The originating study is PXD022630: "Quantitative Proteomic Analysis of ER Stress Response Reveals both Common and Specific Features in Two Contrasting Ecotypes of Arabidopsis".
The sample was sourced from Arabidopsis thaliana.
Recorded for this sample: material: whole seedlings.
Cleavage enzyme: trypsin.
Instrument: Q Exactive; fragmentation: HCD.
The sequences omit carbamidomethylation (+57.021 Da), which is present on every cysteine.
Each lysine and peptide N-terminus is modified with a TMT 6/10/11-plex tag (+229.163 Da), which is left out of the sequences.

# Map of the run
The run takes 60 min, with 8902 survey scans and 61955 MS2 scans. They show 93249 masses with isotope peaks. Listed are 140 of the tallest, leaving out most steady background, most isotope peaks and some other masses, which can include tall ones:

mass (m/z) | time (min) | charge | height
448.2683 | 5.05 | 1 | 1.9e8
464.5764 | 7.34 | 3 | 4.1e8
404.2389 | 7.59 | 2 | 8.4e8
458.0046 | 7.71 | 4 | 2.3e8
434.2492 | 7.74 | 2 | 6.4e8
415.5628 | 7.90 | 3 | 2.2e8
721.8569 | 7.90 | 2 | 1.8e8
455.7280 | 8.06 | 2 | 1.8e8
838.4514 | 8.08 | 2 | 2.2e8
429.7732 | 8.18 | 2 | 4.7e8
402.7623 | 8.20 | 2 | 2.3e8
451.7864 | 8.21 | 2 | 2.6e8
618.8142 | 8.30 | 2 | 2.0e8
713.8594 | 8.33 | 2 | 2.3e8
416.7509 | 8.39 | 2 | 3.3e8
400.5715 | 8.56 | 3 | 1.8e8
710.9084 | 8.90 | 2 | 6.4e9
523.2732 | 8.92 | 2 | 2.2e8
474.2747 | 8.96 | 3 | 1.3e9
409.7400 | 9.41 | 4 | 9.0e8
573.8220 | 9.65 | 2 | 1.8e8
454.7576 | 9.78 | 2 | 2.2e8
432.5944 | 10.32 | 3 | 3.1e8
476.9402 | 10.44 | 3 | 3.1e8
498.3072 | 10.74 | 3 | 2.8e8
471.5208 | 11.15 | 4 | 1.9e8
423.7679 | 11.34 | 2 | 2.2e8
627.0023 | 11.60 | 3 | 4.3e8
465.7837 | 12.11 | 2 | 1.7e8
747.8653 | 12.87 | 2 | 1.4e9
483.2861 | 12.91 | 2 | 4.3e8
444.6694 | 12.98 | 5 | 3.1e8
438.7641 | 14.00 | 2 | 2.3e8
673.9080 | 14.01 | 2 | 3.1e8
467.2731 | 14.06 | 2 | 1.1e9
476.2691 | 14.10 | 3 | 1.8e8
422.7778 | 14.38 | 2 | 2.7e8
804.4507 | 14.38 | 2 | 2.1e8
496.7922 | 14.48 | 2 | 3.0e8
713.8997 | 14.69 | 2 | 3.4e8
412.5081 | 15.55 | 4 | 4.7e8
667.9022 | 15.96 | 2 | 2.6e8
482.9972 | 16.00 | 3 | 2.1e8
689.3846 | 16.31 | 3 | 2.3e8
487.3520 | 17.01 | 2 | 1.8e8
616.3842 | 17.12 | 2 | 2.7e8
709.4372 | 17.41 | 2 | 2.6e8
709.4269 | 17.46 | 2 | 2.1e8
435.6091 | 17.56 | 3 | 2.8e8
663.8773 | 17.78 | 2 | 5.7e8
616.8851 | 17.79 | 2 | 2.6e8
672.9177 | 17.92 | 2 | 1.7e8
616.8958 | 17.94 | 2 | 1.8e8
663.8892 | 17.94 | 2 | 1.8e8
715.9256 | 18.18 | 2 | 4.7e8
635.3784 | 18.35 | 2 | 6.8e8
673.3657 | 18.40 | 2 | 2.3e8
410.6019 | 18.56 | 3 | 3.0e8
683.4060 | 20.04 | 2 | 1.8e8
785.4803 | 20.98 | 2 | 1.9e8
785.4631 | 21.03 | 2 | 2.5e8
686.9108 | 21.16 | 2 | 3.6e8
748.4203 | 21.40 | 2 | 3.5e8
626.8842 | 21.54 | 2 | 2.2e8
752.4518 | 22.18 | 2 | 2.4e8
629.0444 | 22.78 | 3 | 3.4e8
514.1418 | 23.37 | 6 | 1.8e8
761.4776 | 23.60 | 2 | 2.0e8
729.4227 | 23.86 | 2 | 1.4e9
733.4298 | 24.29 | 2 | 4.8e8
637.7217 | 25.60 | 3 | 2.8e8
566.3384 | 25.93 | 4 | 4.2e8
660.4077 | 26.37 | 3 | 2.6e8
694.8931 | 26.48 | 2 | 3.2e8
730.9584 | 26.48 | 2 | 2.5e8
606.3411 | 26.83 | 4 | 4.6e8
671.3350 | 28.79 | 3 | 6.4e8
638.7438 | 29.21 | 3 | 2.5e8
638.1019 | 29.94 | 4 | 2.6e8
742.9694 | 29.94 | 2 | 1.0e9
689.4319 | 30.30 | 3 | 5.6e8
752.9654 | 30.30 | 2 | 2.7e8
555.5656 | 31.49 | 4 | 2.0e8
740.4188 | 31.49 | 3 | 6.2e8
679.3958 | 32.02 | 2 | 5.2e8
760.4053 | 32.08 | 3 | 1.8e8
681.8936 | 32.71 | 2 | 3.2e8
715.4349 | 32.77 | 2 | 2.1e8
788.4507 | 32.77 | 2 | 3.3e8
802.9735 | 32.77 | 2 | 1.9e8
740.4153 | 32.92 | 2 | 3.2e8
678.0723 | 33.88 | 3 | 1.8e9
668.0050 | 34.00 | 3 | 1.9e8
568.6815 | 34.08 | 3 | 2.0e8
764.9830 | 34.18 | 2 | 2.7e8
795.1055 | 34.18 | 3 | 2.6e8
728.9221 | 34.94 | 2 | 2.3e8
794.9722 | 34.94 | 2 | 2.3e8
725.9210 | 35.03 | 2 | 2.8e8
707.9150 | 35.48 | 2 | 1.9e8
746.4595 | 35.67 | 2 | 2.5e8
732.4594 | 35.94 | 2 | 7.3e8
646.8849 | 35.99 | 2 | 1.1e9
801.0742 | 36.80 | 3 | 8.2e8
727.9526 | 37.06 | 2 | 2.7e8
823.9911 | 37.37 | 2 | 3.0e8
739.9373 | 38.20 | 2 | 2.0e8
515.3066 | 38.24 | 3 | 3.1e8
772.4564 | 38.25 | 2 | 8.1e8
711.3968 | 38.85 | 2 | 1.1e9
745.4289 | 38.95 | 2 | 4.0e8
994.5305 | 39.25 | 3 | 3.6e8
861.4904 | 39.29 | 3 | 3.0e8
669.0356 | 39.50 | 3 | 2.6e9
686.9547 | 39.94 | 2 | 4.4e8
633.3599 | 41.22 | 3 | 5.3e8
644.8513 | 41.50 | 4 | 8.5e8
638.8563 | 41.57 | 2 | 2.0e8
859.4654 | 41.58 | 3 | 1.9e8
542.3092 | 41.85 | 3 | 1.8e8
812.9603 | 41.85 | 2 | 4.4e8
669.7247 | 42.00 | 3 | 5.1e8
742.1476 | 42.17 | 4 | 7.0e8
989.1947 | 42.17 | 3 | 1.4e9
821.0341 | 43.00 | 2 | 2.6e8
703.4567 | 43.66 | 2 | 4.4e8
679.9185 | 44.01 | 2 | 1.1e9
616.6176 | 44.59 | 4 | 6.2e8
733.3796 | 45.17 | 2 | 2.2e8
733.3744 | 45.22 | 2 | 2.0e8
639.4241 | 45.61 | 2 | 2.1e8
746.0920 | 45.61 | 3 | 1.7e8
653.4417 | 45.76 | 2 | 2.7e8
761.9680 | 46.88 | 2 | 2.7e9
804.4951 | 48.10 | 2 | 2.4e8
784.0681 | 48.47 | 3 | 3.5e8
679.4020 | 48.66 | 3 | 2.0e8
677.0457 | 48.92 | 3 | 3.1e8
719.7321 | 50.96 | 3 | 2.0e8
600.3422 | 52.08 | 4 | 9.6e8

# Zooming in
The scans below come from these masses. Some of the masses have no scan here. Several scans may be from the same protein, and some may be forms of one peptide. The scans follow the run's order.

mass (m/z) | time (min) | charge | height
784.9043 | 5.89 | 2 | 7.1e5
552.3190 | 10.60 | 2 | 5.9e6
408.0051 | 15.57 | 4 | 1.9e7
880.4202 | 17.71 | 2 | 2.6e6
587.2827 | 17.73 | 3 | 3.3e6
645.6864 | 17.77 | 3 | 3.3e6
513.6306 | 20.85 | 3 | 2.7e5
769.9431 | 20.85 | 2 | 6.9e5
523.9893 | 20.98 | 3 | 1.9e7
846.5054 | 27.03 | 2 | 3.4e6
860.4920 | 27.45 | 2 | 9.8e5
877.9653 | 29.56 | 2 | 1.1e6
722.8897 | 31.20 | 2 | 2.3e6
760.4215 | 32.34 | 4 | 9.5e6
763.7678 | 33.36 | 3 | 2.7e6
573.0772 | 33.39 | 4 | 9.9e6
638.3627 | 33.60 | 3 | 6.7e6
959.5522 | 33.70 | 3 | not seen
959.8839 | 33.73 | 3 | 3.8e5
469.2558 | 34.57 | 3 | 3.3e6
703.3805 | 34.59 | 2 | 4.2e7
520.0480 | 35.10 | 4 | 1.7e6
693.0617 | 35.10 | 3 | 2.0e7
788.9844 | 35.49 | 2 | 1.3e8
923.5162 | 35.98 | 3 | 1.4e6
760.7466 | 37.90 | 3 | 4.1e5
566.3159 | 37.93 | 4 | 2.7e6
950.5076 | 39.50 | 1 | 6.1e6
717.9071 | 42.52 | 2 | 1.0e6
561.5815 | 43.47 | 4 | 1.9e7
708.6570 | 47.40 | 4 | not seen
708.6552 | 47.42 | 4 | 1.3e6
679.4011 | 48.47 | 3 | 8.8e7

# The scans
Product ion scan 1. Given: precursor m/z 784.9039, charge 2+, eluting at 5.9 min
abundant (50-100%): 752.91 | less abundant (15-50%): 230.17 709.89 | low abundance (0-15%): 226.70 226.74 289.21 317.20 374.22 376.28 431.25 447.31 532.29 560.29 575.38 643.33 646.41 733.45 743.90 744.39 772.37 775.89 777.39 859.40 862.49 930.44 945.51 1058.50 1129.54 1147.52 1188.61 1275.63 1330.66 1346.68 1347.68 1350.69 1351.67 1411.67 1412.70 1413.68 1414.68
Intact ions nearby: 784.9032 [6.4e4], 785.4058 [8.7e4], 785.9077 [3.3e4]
Annotated peaks:
376.28 → y1 +K
447.31 → y2 +A
575.38 → y3 +Q
646.41 → y4 +A
733.45 → y5 +S
862.49 → y6 +E
317.20 → b1 +S
374.22 → b2 +G
431.25 → b3 +G
560.29 → b4 +E
945.51 → y7-CH4SO
1188.61 → y10-CH4SO
643.33 → b5-CH4SO
772.37 → b6-CH4SO
859.40 → b7-CH4SO
930.44 → b8-CH4SO
1058.50 → b9-CH4SO
1129.54 → b10-CH4SO
289.21 → a1
532.29 → a4
752.91 → parent-CH4SO++
775.89 → parent-H2O++
230.17 → cleaved tag
Proposed sequence: SGGEM[+15.9949]ESAQAK (prob. 0.90)

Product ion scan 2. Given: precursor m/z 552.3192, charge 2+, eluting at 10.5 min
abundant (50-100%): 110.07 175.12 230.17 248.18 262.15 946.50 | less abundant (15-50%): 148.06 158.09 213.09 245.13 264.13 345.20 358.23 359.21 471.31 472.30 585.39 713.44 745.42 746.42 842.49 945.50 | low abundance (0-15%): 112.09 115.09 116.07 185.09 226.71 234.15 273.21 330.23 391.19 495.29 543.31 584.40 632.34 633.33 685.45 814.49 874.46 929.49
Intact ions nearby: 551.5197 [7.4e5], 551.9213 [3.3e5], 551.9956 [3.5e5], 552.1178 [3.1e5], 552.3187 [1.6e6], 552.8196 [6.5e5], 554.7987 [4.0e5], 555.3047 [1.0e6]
Annotated peaks:
175.12 → y1 +R
262.15 → y2 +S
391.19 → y3 +E
632.34 → y5 +LQ
745.42 → y6 +I
359.21 → b1 +E
472.30 → b2 +I
585.39 → b3 +L
713.44 → b4 +Q
842.49 → b5 +E
158.09 → y1-NH3
245.13 → y2-NH3
685.45 → a4
814.49 → a5
543.31 → parent-H2O++
112.09 → R-NH3 immonium
230.17 → cleaved tag
Proposed sequence: EILQESR (prob. 0.99)

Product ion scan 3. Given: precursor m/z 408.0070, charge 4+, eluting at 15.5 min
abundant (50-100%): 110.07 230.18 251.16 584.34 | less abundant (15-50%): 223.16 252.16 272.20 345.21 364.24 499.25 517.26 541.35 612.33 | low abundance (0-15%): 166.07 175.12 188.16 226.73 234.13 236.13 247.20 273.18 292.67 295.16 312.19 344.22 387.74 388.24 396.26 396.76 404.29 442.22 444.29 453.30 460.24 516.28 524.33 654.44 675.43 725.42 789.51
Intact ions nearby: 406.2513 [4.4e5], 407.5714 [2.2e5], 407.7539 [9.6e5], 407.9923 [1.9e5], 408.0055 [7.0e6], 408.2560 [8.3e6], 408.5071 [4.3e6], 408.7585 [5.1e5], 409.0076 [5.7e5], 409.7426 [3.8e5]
Annotated peaks: -
Proposed sequence: no confident match

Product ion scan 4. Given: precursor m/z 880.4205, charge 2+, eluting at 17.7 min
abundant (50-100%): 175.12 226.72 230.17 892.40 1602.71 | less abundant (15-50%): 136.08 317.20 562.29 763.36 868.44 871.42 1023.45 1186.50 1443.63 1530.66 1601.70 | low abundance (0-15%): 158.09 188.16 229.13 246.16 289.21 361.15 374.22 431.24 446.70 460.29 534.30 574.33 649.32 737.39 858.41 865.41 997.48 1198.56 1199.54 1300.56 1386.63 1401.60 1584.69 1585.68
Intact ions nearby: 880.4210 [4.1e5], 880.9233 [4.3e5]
Annotated peaks:
175.12 → y1 +R
246.16 → y2 +A
460.29 → y4 +TI
574.33 → y5 +N
737.39 → y6 +Y
868.44 → y7 +M
997.48 → y8 +E
1198.56 → y10 +SN
1443.63 → y13 +GGM
317.20 → b1 +S
374.22 → b2 +G
431.24 → b3 +G
562.29 → b4 +M
649.32 → b5 +S
763.36 → b6 +N
892.40 → b7 +E
1023.45 → b8 +M
1186.50 → b9 +Y
1300.56 → b10 +N
1401.60 → b11 +T
158.09 → y1-NH3
229.13 → y2-NH3
289.21 → a1
534.30 → a4
871.42 → parent-H2O++
136.08 → Y immonium
230.17 → cleaved tag
Proposed sequence: SGGMSNEMYNTIAR (prob. 0.90)

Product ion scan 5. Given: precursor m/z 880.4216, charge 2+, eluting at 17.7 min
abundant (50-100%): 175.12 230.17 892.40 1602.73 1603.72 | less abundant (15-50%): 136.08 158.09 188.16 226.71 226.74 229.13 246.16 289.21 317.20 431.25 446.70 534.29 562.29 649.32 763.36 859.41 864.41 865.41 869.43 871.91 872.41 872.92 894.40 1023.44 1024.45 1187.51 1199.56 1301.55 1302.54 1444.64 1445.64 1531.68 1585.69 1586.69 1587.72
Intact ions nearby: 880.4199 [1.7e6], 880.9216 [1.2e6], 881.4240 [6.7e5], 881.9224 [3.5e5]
The same precursor as scan 4 and at about the same time. The peaks in common include scan 4's b3, b4, b5, b6, b7, b8, y1 and y2.
Annotated peaks:
175.12 → y1 +R
246.16 → y2 +A
317.20 → b1 +S
431.25 → b3 +GG
562.29 → b4 +M
649.32 → b5 +S
763.36 → b6 +N
892.40 → b7 +E
1023.44 → b8 +M
158.09 → y1-NH3
229.13 → y2-NH3
289.21 → a1
534.29 → a4
864.41 → a7
871.91 → parent-NH3++
136.08 → Y immonium
230.17 → cleaved tag
865.41 → a7 13C
872.41 → parent-NH3++ 13C
872.92 → parent-NH3++ 13C2
1024.45 → b8 13C
Proposed sequence: SGGMSNEMYNTIAR (prob. 0.90)

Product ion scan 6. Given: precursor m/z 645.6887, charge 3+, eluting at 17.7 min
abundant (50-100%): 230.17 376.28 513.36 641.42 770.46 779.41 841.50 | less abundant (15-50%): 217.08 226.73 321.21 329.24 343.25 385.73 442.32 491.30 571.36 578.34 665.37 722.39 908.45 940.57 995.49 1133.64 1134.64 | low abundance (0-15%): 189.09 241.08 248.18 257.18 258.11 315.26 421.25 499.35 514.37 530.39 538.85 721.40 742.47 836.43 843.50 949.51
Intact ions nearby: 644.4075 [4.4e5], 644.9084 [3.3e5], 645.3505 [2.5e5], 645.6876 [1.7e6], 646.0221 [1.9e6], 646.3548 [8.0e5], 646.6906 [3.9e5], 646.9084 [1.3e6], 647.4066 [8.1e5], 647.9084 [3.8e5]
Annotated peaks:
376.28 → y1 +K
491.30 → y2 +D
578.34 → y3 +S
665.37 → y4 +S
722.39 → y5 +G
779.41 → y6 +G
908.45 → y7 +E
995.49 → y8 +S
329.24 → b1 +V
442.32 → b2 +L
513.36 → b3 +A
641.42 → b4 +Q
770.46 → b5 +E
841.50 → b6 +A
940.57 → b7 +V
742.47 → a5
189.09 → int SE-CO
217.08 → int SE
258.11 → int QE
230.17 → cleaved tag
514.37 → b3 13C
Proposed sequence: VLAQEAVSEGGSSDK (prob. 0.90)

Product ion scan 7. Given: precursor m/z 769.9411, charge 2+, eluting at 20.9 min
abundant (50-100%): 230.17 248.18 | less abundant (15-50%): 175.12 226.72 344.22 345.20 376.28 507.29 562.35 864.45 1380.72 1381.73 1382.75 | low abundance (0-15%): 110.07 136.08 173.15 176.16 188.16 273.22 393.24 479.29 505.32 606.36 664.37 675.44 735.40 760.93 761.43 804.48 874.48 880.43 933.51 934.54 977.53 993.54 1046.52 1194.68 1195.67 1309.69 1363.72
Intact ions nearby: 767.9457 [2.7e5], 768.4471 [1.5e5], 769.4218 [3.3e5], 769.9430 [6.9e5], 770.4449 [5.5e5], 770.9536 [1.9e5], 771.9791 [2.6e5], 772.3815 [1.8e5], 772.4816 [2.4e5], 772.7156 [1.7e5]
Annotated peaks:
376.28 → y1 +K
505.32 → y2 +E
562.35 → y3 +G
675.44 → y4 +I
804.48 → y5 +E
933.51 → y6 +E
1195.67 → y8 +YV
344.22 → b1 +N
507.29 → b2 +Y
606.36 → b3 +V
735.40 → b4 +E
864.45 → b5 +E
977.53 → b6 +I
479.29 → a2
760.93 → parent-H2O++
761.43 → parent-NH3++
136.08 → Y immonium
230.17 → cleaved tag
Proposed sequence: NYVEEIGEK (prob. 0.99)
Likely also present: YVGDSELQLER (2+, m/z 769.42): y1 175.12, b4 664.37, y7 874.48, b6 880.43, b7 993.54, y9 1046.52, b10 1363.72

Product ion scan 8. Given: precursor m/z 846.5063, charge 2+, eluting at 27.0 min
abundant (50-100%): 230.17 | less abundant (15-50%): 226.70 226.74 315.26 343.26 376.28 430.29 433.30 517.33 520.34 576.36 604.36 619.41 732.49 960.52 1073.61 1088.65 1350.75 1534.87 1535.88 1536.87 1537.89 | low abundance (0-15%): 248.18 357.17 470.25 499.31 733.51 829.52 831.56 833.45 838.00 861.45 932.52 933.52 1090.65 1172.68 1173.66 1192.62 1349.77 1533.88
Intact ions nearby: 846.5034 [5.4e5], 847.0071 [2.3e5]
Annotated peaks:
376.28 → y1 +K
433.30 → y2 +G
520.34 → y3 +S
619.41 → y4 +V
732.49 → y5 +L
831.56 → y6 +V
1088.65 → y8 +PC
343.26 → b1 +L
430.29 → b2 +S
517.33 → b3 +S
604.36 → b4 +S
861.45 → b6 +PC
960.52 → b7 +V
1073.61 → b8 +L
1172.68 → b9 +V
499.31 → b3-H2O
315.26 → a1
576.36 → a4
833.45 → a6
932.52 → a7
838.00 → parent-NH3++
357.17 → int PCV
470.25 → int PCVL
230.17 → cleaved tag
933.52 → a7 13C
1173.66 → b9 13C
Proposed sequence: LSSSPCVLVSGK (prob. 0.99)

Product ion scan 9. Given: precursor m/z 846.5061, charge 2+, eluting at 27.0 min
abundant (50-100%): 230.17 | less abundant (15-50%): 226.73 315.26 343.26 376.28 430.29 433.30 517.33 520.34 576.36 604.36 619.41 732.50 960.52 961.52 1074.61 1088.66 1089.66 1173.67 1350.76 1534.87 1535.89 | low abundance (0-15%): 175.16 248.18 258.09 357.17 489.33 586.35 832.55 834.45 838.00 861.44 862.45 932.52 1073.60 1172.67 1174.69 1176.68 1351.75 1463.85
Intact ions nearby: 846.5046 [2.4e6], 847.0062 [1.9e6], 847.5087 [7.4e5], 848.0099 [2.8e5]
The same precursor as scan 8 and at about the same time. Recurring here: that scan's b8, b9, y1, y2, y3, y4, y5 and y8.
Annotated peaks:
376.28 → y1 +K
433.30 → y2 +G
520.34 → y3 +S
619.41 → y4 +V
732.50 → y5 +L
1088.66 → y8 +PCV
343.26 → b1 +L
430.29 → b2 +S
517.33 → b3 +S
604.36 → b4 +S
861.44 → b6 +PC
960.52 → b7 +V
1073.60 → b8 +L
1172.67 → b9 +V
586.35 → b4-H2O
315.26 → a1
489.33 → a3
576.36 → a4
932.52 → a7
838.00 → parent-NH3++
258.09 → int PC
357.17 → int PCV
230.17 → cleaved tag
862.45 → b6 13C
961.52 → b7 13C
Proposed sequence: LSSSPCVLVSGK (prob. 0.99)

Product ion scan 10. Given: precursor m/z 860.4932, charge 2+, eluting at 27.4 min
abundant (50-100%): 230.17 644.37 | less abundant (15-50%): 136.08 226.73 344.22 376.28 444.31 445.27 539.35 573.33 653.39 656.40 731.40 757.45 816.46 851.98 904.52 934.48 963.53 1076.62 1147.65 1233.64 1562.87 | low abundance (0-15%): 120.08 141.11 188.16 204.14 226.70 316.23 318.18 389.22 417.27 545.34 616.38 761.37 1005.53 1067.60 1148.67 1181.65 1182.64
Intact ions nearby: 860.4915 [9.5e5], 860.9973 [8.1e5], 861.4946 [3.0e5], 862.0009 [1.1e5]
Annotated peaks:
376.28 → y1 +K
539.35 → y2 +Y
653.39 → y3 +N
816.46 → y4 +Y
963.53 → y5 +F
1076.62 → y6 +L
1147.65 → y7 +A
344.22 → b1 +N
445.27 → b2 +T
573.33 → b3 +Q
644.37 → b4 +A
757.45 → b5 +L
904.52 → b6 +F
1067.60 → b7 +Y
316.23 → a1
417.27 → a2
545.34 → a3
616.38 → a4
851.98 → parent-NH3++
120.08 → F immonium
136.08 → Y immonium
230.17 → cleaved tag
1148.67 → y7 13C
Proposed sequence: NTQALFYNYK (prob. 0.99)

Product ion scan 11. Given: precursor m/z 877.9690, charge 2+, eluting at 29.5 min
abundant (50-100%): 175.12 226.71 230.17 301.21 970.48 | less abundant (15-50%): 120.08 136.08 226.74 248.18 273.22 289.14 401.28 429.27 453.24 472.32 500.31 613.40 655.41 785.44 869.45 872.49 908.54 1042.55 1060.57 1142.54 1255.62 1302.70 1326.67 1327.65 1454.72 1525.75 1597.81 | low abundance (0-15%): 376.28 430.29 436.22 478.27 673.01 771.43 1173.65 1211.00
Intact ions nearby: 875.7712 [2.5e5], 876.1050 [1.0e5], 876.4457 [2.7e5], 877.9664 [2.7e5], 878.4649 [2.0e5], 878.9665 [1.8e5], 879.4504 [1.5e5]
Annotated peaks:
175.12 → y1 +R
453.24 → y3 +FM
869.45 → y7
970.48 → y8 +T
1142.54 → y10 +GD
1255.62 → y11 +L
1326.67 → y12 +A
1454.72 → y13 +Q
301.21 → b1 +A
429.27 → b2 +Q
500.31 → b3 +A
613.40 → b4 +L
785.44 → b6 +GD
1060.57 → b9 +TSS
1173.65 → b10 +L
1302.70 → b11 +E
289.14 → y2-NH3
436.22 → y3-NH3
1042.55 → b9-H2O
273.22 → a1
401.28 → a2
472.32 → a3
120.08 → F immonium
230.17 → cleaved tag
Proposed sequence: AQALGDTSSLEFMR (prob. 0.99)

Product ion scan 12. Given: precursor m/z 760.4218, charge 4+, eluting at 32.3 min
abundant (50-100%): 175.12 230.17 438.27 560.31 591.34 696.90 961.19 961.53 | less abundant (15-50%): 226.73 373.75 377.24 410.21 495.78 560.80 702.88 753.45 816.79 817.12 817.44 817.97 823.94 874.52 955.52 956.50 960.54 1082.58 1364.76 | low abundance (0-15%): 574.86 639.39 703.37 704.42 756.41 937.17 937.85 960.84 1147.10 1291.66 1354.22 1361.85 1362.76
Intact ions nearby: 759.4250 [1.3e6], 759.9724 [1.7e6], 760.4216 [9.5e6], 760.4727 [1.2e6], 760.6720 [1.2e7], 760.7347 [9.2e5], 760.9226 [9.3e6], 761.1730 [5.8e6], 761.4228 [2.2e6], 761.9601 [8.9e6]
Annotated peaks:
175.12 → y1 +R
373.75 → y4++ +VKD
438.27 → y5++ +E
495.78 → y6++ +D
560.31 → y7++ +E
1291.66 → y9 +GD
702.88 → y10++ +L
823.94 → y12++ +LE
816.79 → y17+++
377.24 → b1 +F
591.34 → b3 +VD
704.42 → b4 +I
574.86 → b6++ +SK
639.39 → b7++ +E
696.90 → b8++ +D
753.45 → b9++ +L
817.97 → b10++ +E
874.52 → b11++ +L
960.54 → b13++ +GD
1082.58 → b15++ +ED
1147.10 → b16++ +E
955.52 → b19+++ +VKD
230.17 → cleaved tag
560.80 → y7++ 13C
703.37 → y10++ 13C
817.12 → y17+++ 13C
817.44 → y17+++ 13C2
Proposed sequence: FVDISKEDLELGDEDEVKDR (prob. 0.99)

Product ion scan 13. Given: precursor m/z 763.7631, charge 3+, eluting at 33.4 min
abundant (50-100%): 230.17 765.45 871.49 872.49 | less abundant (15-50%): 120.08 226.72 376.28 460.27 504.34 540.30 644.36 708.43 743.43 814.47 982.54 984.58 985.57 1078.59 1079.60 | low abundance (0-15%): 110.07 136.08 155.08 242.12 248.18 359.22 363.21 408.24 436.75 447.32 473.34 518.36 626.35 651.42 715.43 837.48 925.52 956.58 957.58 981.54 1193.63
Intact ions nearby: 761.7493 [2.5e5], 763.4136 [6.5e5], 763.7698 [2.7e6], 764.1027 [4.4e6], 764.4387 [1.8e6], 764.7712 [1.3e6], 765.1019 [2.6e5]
Annotated peaks:
376.28 → y1 +K
504.34 → y2 +Q
651.42 → y3 +F
708.43 → y4 +G
837.48 → y5 +E
981.54 → y7 +GS
1078.59 → y8 +P
359.22 → b1 +E
460.27 → b2 +T
644.36 → b4 +PS
743.43 → b5 +V
814.47 → b6 +A
871.49 → b7 +G
984.58 → b8 +I
626.35 → b4-H2O
715.43 → a5
956.58 → a8
155.08 → int PG
242.12 → int PGS
120.08 → F immonium
230.17 → cleaved tag
957.58 → a8 13C
Proposed sequence: ETPSVAGIINPGSEGFQK (prob. 0.99)

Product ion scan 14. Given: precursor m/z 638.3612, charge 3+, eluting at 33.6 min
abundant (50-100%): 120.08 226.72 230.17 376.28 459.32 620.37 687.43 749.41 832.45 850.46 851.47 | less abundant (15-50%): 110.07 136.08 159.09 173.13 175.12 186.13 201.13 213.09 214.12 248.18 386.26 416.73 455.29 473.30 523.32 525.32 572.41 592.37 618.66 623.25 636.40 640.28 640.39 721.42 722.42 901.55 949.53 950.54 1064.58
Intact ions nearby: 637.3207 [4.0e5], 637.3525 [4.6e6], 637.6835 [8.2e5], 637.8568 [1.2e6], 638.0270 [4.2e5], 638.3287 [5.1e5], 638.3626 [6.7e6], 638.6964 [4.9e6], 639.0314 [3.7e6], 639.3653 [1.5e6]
Annotated peaks:
376.28 → y1 +K
523.32 → y2 +M[+15.9949]
636.40 → y3 +L
386.26 → b2 +GV
473.30 → b3 +S
620.37 → b4 +F
749.41 → b5 +E
850.46 → b6 +T
949.53 → b7 +V
459.32 → y2-CH4SO
572.41 → y3-CH4SO
687.43 → y4-CH4SO
455.29 → b3-H2O
832.45 → b6-H2O
592.37 → a4
721.42 → a5
173.13 → int TV-CO
186.13 → int VN-CO
201.13 → int TV
214.12 → int VN
120.08 → F immonium
230.17 → cleaved tag
Proposed sequence: GVSFETVNVDLM[+15.9949]K (prob. 0.99)

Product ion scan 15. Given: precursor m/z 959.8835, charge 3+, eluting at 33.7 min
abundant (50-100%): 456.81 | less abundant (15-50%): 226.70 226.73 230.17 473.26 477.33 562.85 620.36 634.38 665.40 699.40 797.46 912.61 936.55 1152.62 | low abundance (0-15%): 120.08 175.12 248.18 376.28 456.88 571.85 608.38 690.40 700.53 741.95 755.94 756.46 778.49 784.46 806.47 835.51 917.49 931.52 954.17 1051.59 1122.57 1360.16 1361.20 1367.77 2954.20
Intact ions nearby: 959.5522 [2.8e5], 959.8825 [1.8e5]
Annotated peaks:
376.28 → y1 +K
477.33 → y2 +T
608.38 → y3 +M
665.40 → y4 +G
778.49 → y5 +I
835.51 → y6 +G
936.55 → y7 +T
1051.59 → y8 +D
1152.62 → y9 +T
700.53 → b2 +IK
912.61 → b4 +PD
456.81 → b4++
562.85 → b6++ +PD
620.36 → b7++ +N[+0.9840]
699.40 → b9++ +GT
755.94 → b10++ +I
806.47 → b11++ +T
690.40 → b9-H2O++
797.46 → b11-H2O++
230.17 → cleaved tag
Proposed sequence: IKPDPDN[+0.9840]GTITITDTGIGMTK selected as M+1 (prob. 0.90)

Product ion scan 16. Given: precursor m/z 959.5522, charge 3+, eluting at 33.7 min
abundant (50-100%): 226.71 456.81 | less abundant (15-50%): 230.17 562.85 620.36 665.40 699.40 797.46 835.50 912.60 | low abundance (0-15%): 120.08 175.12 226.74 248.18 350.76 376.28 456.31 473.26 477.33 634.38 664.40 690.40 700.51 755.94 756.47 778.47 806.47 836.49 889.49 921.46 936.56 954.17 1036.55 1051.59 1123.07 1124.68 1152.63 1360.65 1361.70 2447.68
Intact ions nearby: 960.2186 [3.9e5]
Annotated peaks:
376.28 → y1 +K
477.33 → y2 +T
665.40 → y4 +GM
778.47 → y5 +I
835.50 → y6 +G
936.56 → y7 +T
1051.59 → y8 +D
1152.63 → y9 +T
700.51 → b2 +IK
350.76 → b2++
912.60 → b4 +PD
456.81 → b4++
1124.68 → b6 +PD
562.85 → b6++
620.36 → b7++ +N[+0.9840]
699.40 → b9++ +GT
755.94 → b10++ +I
806.47 → b11++ +T
690.40 → b9-H2O++
797.46 → b11-H2O++
230.17 → cleaved tag
836.49 → y6 13C
Proposed sequence: IKPDPDN[+0.9840]GTITITDTGIGMTK (prob. 0.98)

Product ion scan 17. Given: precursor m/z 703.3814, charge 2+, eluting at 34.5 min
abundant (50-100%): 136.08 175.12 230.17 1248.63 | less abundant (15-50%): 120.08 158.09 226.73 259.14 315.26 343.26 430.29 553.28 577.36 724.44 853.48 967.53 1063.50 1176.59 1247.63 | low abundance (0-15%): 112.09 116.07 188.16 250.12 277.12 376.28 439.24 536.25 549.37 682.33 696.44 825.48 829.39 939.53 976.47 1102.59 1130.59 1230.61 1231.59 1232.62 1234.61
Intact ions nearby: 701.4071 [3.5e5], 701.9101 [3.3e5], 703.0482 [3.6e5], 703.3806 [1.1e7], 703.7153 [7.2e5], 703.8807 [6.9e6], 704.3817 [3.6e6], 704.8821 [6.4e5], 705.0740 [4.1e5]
Annotated peaks:
175.12 → y1 +R
439.24 → y3 +YT
553.28 → y4 +N
682.33 → y5 +E
829.39 → y6 +F
976.47 → y7 +F
1063.50 → y8 +S
343.26 → b1 +L
430.29 → b2 +S
577.36 → b3 +F
724.44 → b4 +F
853.48 → b5 +E
967.53 → b6 +N
1130.59 → b7 +Y
158.09 → y1-NH3
259.14 → y2-NH3
536.25 → y4-NH3
315.26 → a1
549.37 → a3
696.44 → a4
825.48 → a5
939.53 → a6
1102.59 → a7
277.12 → int FE
112.09 → R-NH3 immonium
120.08 → F immonium
136.08 → Y immonium
230.17 → cleaved tag
Proposed sequence: LSFFENYTR (prob. 0.99)

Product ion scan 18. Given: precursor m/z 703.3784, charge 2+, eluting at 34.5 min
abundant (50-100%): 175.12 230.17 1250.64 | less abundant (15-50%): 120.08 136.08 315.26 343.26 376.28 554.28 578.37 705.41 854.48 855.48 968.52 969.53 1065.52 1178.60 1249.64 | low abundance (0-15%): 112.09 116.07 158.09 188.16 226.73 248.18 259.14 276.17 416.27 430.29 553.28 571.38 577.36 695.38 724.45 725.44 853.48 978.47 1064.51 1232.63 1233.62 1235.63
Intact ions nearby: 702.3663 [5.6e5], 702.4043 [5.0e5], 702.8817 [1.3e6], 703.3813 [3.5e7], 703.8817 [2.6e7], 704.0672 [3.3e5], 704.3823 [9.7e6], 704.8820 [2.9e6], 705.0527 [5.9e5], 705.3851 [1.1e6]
The same precursor as scan 17 and at about the same time. Recurring here: that scan's b1, b2, b3, b5, y1 and y4.
Annotated peaks:
175.12 → y1 +R
276.17 → y2 +T
553.28 → y4 +NY
343.26 → b1 +L
430.29 → b2 +S
577.36 → b3 +F
853.48 → b5 +FE
158.09 → y1-NH3
259.14 → y2-NH3
315.26 → a1
112.09 → R-NH3 immonium
120.08 → F immonium
136.08 → Y immonium
230.17 → cleaved tag
Proposed sequence: LSFFENYTR (prob. 0.99)

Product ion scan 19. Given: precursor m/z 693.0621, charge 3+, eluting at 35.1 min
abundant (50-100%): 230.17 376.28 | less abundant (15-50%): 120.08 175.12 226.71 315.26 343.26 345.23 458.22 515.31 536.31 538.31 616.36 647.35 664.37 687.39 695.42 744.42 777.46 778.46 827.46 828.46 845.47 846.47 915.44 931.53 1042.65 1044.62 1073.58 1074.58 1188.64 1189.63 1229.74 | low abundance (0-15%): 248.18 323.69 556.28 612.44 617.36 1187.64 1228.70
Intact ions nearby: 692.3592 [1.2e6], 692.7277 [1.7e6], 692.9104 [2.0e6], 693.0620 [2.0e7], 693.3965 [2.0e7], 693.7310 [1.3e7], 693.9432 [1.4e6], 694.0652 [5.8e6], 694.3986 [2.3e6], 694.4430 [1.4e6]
Annotated peaks:
376.28 → y1 +K
536.31 → y2 +C
664.37 → y3 +Q
777.46 → y4 +I
343.26 → b1 +I
515.31 → b3 +GD
616.36 → b4 +T
687.39 → b5 +A
744.42 → b6 +G
845.47 → b7 +T
1073.58 → b9 +ID
647.35 → y3-NH3
827.46 → b7-H2O
315.26 → a1
230.17 → cleaved tag
617.36 → b4 13C
846.47 → b7 13C
Proposed sequence: IGDTAGTIDNIIQCK (prob. 0.99)

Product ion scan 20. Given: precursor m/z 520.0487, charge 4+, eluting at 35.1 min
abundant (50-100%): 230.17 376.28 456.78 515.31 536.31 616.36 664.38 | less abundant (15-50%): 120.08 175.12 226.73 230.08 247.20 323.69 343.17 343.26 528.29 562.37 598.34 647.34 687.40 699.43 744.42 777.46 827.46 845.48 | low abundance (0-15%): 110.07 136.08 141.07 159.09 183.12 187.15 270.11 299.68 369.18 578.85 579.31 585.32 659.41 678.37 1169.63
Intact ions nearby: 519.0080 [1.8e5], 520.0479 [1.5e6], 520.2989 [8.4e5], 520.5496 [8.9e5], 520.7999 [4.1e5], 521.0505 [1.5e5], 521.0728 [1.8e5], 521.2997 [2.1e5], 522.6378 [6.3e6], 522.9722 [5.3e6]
Same neutral mass as scan 19, at another charge and at about the same time. The peaks in common include scan 19's b4, b5, b6, b7, y1, y2, y3 and y4.
Annotated peaks:
376.28 → y1 +K
536.31 → y2 +C
664.38 → y3 +Q
777.46 → y4 +I
343.26 → b1 +I
515.31 → b3 +GD
616.36 → b4 +T
687.40 → b5 +A
744.42 → b6 +G
845.48 → b7 +T
647.34 → y3-NH3
598.34 → b4-H2O
827.46 → b7-H2O
1169.63 → b10-H2O
659.41 → a5
230.08 → int DN
343.17 → int IDN
230.17 → cleaved tag
Proposed sequence: IGDTAGTIDNIIQCK (prob. 0.99)

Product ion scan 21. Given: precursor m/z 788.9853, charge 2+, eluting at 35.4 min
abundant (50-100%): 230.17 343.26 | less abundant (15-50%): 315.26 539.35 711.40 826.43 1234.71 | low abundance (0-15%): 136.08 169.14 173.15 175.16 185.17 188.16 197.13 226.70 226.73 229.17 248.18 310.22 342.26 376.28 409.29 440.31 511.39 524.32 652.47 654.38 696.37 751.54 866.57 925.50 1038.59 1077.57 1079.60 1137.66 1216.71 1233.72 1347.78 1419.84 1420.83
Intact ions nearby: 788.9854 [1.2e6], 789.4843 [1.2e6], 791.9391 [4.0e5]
Annotated peaks:
376.28 → y1 +K
539.35 → y2 +Y
654.38 → y3 +D
711.40 → y4 +G
826.43 → y5 +D
925.50 → y6 +V
1137.66 → y8 +VL
1234.71 → y9 +P
343.26 → b1 +I
440.31 → b2 +P
652.47 → b4 +VL
751.54 → b5 +V
866.57 → b6 +D
1216.71 → y9-H2O
315.26 → a1
511.39 → a3
169.14 → int PV-CO
197.13 → int PV
310.22 → int PVL
409.29 → int PVLV
524.32 → int PVLVD
136.08 → Y immonium
230.17 → cleaved tag
Proposed sequence: IPVLVDGDYK (prob. 0.99)

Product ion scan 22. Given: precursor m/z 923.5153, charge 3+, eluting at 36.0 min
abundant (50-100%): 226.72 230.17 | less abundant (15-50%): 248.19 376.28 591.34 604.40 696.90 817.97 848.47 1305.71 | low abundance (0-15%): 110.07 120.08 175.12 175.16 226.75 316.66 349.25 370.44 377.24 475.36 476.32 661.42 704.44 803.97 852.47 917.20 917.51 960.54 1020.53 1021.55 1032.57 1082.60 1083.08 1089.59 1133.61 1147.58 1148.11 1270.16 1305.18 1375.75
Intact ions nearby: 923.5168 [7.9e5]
Annotated peaks:
376.28 → y1 +K
475.36 → y2 +V
604.40 → y3 +E
848.47 → y5 +ED
1020.53 → y7 +GD
1133.61 → y8 +L
1375.75 → y10 +LE
1032.57 → y14++
377.24 → b1 +F
476.32 → b2 +V
591.34 → b3 +D
704.44 → b4 +I
696.90 → b8++
817.97 → b10++ +LE
960.54 → b13++ +LGD
1082.60 → b15++ +ED
349.25 → a1
917.20 → parent-H2O+++
917.51 → parent-NH3+++
120.08 → F immonium
230.17 → cleaved tag
1083.08 → b15++ 13C
Proposed sequence: FVDISKEDLELGDEDEVK selected as M+1 (prob. 0.99)

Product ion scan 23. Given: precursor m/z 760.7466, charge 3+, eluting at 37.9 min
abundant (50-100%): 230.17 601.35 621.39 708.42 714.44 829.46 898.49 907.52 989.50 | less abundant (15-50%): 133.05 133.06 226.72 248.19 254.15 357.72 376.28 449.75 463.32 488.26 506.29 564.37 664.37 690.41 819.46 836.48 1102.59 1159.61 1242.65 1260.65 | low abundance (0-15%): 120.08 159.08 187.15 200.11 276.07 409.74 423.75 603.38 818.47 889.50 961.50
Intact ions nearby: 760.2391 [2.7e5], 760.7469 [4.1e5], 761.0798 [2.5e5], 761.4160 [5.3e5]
Annotated peaks:
376.28 → y1 +K
463.32 → y2 +S
564.37 → y3 +T
621.39 → y4 +G
708.42 → y5 +S
836.48 → y6 +Q
907.52 → y7 +A
488.26 → b2 +EE
601.35 → b3 +L
714.44 → b4 +I
829.46 → b5 +D
989.50 → b6 +C
1102.59 → b7 +L
1159.61 → b8 +G
1260.65 → b9 +T
603.38 → y4-H2O
690.41 → y5-H2O
818.47 → y6-H2O
819.46 → y6-NH3
409.74 → y6-H2O++
1242.65 → b9-H2O
961.50 → a6
159.08 → int GT
200.11 → int AQ
276.07 → int DC
133.05 → C(cam) immonium
230.17 → cleaved tag
Proposed sequence: EELIDCLGTIAQSGTSK (prob. 0.90)

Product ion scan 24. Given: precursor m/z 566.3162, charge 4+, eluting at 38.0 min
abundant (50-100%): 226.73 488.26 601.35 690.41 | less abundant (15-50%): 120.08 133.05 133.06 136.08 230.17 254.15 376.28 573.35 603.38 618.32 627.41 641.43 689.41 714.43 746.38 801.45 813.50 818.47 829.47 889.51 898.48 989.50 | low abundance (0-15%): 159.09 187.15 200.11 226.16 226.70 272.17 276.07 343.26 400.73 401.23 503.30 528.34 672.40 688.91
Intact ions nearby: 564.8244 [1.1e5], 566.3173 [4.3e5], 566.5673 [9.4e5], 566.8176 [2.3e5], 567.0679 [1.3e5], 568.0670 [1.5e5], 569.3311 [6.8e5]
Against scan 23, this peptide measures about 17.98 Da lighter. Recurring here: scan 23's b2, b3, b4, b5, b6 and y1.
Annotated peaks:
376.28 → y1 +K
603.38 → y4 +GT[-18.0106]S
690.41 → y5 +S
818.47 → y6 +Q
889.51 → y7 +A
488.26 → b2 +EE
601.35 → b3 +L
714.43 → b4 +I
829.47 → b5 +D
989.50 → b6 +C
528.34 → y3-H2O
672.40 → y5-H2O
400.73 → y6-H2O++
573.35 → a3
200.11 → int AQ
254.15 → int LGT-H2O
272.17 → int LGT
276.07 → int DC
133.05 → C(cam) immonium
230.17 → cleaved tag
Proposed sequence: EELIDCLGTIAQSGT[-18.0106]SK (prob. 0.60); alternatively EELIDCLGTIAQSGTS[-18.0106]K (prob. 0.30)

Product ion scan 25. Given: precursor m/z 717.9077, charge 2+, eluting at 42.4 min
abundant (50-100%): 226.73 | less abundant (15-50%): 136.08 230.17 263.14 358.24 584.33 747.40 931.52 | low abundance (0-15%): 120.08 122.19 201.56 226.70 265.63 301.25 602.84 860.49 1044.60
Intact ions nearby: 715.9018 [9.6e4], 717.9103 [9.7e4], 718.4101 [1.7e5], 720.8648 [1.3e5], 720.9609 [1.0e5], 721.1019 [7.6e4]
Annotated peaks:
263.14 → y2 +PF
358.24 → b1 +Q
584.33 → b3 +PE
747.40 → b4 +Y
860.49 → b5 +L
931.52 → b6 +A
1044.60 → b7 +I
120.08 → F immonium
136.08 → Y immonium
230.17 → cleaved tag
Proposed sequence: QPEYLAIQPF (prob. 0.99)

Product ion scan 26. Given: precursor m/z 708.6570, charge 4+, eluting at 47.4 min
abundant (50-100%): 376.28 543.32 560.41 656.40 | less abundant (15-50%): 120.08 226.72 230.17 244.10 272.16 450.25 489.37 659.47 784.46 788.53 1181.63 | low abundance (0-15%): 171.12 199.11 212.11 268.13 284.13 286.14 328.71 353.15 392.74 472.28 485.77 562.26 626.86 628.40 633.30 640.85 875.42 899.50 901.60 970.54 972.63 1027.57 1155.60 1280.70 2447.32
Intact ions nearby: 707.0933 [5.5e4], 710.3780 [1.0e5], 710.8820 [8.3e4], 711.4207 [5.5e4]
Annotated peaks:
376.28 → y1 +K
489.37 → y2 +I
560.41 → y3 +A
659.47 → y4 +V
788.53 → y5 +E
901.60 → y6 +L
972.63 → y7 +A
472.28 → b2 +NQ
543.32 → b3 +A
656.40 → b4 +L
784.46 → b5 +Q
899.50 → b6 +D
970.54 → b7 +A
1027.57 → b8 +G
1181.63 → b10-H2O
1280.70 → b11-H2O
628.40 → a4
171.12 → int VA
199.11 → int PT
244.10 → int QD
268.13 → int PTS-H2O
272.16 → int ATV
286.14 → int PTS
562.26 → int PTSFE
633.30 → int PTSFEA
120.08 → F immonium
230.17 → cleaved tag
Proposed sequence: NQALQDAGATVPTSFEALEVAIK (prob. 0.99)

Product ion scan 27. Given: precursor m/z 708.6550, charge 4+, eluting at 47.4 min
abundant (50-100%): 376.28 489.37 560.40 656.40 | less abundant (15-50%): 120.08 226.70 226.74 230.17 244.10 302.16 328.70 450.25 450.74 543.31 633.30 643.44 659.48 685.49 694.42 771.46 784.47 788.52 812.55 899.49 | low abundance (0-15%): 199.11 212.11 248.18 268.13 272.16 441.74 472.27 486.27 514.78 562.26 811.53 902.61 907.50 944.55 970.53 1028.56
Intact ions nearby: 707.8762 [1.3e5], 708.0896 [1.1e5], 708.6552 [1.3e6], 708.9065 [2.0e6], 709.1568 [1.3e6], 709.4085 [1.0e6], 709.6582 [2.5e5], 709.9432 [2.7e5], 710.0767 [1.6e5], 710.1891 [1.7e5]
Same precursor as scan 26 and at about the same time. Shared peaks include that scan's b5, b6, b7, y1, y2, y3, y4 and y5.
Annotated peaks:
376.28 → y1 +K
489.37 → y2 +I
560.40 → y3 +A
659.48 → y4 +V
788.52 → y5 +E
472.27 → b2 +NQ
543.31 → b3 +A
656.40 → b4 +L
784.47 → b5 +Q
899.49 → b6 +D
970.53 → b7 +A
944.55 → parent+++
199.11 → int PT
244.10 → int QD
272.16 → int ATV
562.26 → int PTSFE
633.30 → int PTSFEA
120.08 → F immonium
230.17 → cleaved tag
Proposed sequence: NQALQDAGATVPTSFEALEVAIK (prob. 0.99)

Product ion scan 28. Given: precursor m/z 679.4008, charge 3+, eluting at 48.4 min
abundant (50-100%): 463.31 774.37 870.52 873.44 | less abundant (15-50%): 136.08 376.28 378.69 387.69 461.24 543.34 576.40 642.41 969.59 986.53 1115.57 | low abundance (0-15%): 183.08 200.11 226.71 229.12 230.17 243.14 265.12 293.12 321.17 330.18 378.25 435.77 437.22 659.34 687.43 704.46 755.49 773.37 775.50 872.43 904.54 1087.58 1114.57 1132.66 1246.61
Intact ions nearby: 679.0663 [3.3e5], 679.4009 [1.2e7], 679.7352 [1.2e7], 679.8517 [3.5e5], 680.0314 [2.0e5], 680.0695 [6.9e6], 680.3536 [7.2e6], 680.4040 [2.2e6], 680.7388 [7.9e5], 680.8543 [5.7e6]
Annotated peaks:
376.28 → y1 +K
463.31 → y2 +S
576.40 → y3 +L
704.46 → y4 +Q
775.50 → y5 +A
904.54 → y6 +E
543.34 → b3 +LAE
642.41 → b4 +V
755.49 → b5 +L
870.52 → b6 +D
969.59 → b7 +V
1132.66 → b8 +Y
687.43 → y4-NH3
200.11 → int AQ
229.12 → int EV
265.12 → int YE-CO
293.12 → int YE
136.08 → Y immonium
230.17 → cleaved tag
Proposed sequence: LAEVLDVYEAQLSK (prob. 0.99)

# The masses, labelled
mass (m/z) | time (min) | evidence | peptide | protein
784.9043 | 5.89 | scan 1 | SGGEM[+15.9949]ESAQAK | ACLB-1 (or a close relative)
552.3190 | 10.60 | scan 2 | EILQESR | HSP90-5 (or a close relative)
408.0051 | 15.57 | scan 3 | unknown | -
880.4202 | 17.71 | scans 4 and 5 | SGGMSNEMYNTIAR | ACLB-1
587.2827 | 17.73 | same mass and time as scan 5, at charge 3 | SGGMSNEMYNTIAR | ACLB-1
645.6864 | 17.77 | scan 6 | VLAQEAVSEGGSSDK | UGT74E2 (or a close relative)
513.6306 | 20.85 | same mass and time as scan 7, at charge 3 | NYVEEIGEK | UGT74E2
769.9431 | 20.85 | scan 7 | NYVEEIGEK | UGT74E2
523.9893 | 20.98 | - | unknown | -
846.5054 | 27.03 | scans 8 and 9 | LSSSPCVLVSGK | HSP90-5 (or a close relative)
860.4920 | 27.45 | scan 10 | NTQALFYNYK | ACLB-1
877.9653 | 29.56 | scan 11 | AQALGDTSSLEFMR | HSP90-5
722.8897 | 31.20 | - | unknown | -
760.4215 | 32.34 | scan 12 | FVDISKEDLELGDEDEVKDR | HSP90-5
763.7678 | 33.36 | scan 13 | ETPSVAGIINPGSEGFQK | ACLB-1 (or a close relative)
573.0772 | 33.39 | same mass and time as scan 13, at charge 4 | ETPSVAGIINPGSEGFQK | ACLB-1 (or a close relative)
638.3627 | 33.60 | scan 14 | GVSFETVNVDLM[+15.9949]K | GSTF10
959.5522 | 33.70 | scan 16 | IKPDPDN[+0.9840]GTITITDTGIGMTK | HSP90-5
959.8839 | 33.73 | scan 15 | IKPDPDN[+0.9840]GTITITDTGIGMTK selected as M+1 | HSP90-5
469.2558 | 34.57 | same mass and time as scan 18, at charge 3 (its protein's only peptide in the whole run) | LSFFENYTR | SDH6 (rests on one peptide)
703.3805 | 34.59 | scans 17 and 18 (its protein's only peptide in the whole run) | LSFFENYTR | SDH6 (rests on one peptide)
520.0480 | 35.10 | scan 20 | IGDTAGTIDNIIQCK | ACLB-1 (or a close relative)
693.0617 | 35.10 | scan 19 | IGDTAGTIDNIIQCK | ACLB-1 (or a close relative)
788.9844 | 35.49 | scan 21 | IPVLVDGDYK | GSTF10
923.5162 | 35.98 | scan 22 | FVDISKEDLELGDEDEVK selected as M+1 | HSP90-5
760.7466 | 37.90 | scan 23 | EELIDCLGTIAQSGTSK | HSP90-5
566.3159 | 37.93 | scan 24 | EELIDCLGTIAQSGT[-18.0106]SK (site uncertain) | HSP90-5
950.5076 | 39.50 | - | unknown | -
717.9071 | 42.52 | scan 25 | QPEYLAIQPF | GSTF10
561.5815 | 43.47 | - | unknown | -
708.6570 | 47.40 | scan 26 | NQALQDAGATVPTSFEALEVAIK | ACLB-1
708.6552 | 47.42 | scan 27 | NQALQDAGATVPTSFEALEVAIK | ACLB-1
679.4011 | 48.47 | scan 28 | LAEVLDVYEAQLSK | GSTF10

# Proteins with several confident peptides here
- Scans 1, 4, 5, 10, 13, 19, 20, 26 and 27: 6 peptides of ATP-citrate synthase beta chain protein 1 (ACLB-1, Q9C522). These scans cover residues 10-19, 36-53, 149-163, 176-189 and 278-311 of its 608 residues. 3 of the peptides could also come from a close relative.
- Scans 2, 8, 9, 11, 12, 15, 16, 22, 23 and 24: 7 peptides of Heat shock protein 90-5, chloroplastic (HSP90-5, Q9SIF2). These scans cover residues 139-176, 442-448, 584-603, 633-644 and 657-670 of its 780 residues. 2 of the peptides could also come from a close relative.
- Scans 6 and 7: 2 peptides of UDP-glycosyltransferase 74E2 (UGT74E2, Q9SYK9). These scans cover residues 317-325 and 429-443 of its 453 residues. 1 of the peptides could also come from a close relative.
- Scans 14, 21, 25 and 28: 4 peptides of Glutathione S-transferase F10 (GSTF10, P42761). These scans cover residues 24-36, 41-50, 53-62 and 139-152 of its 215 residues.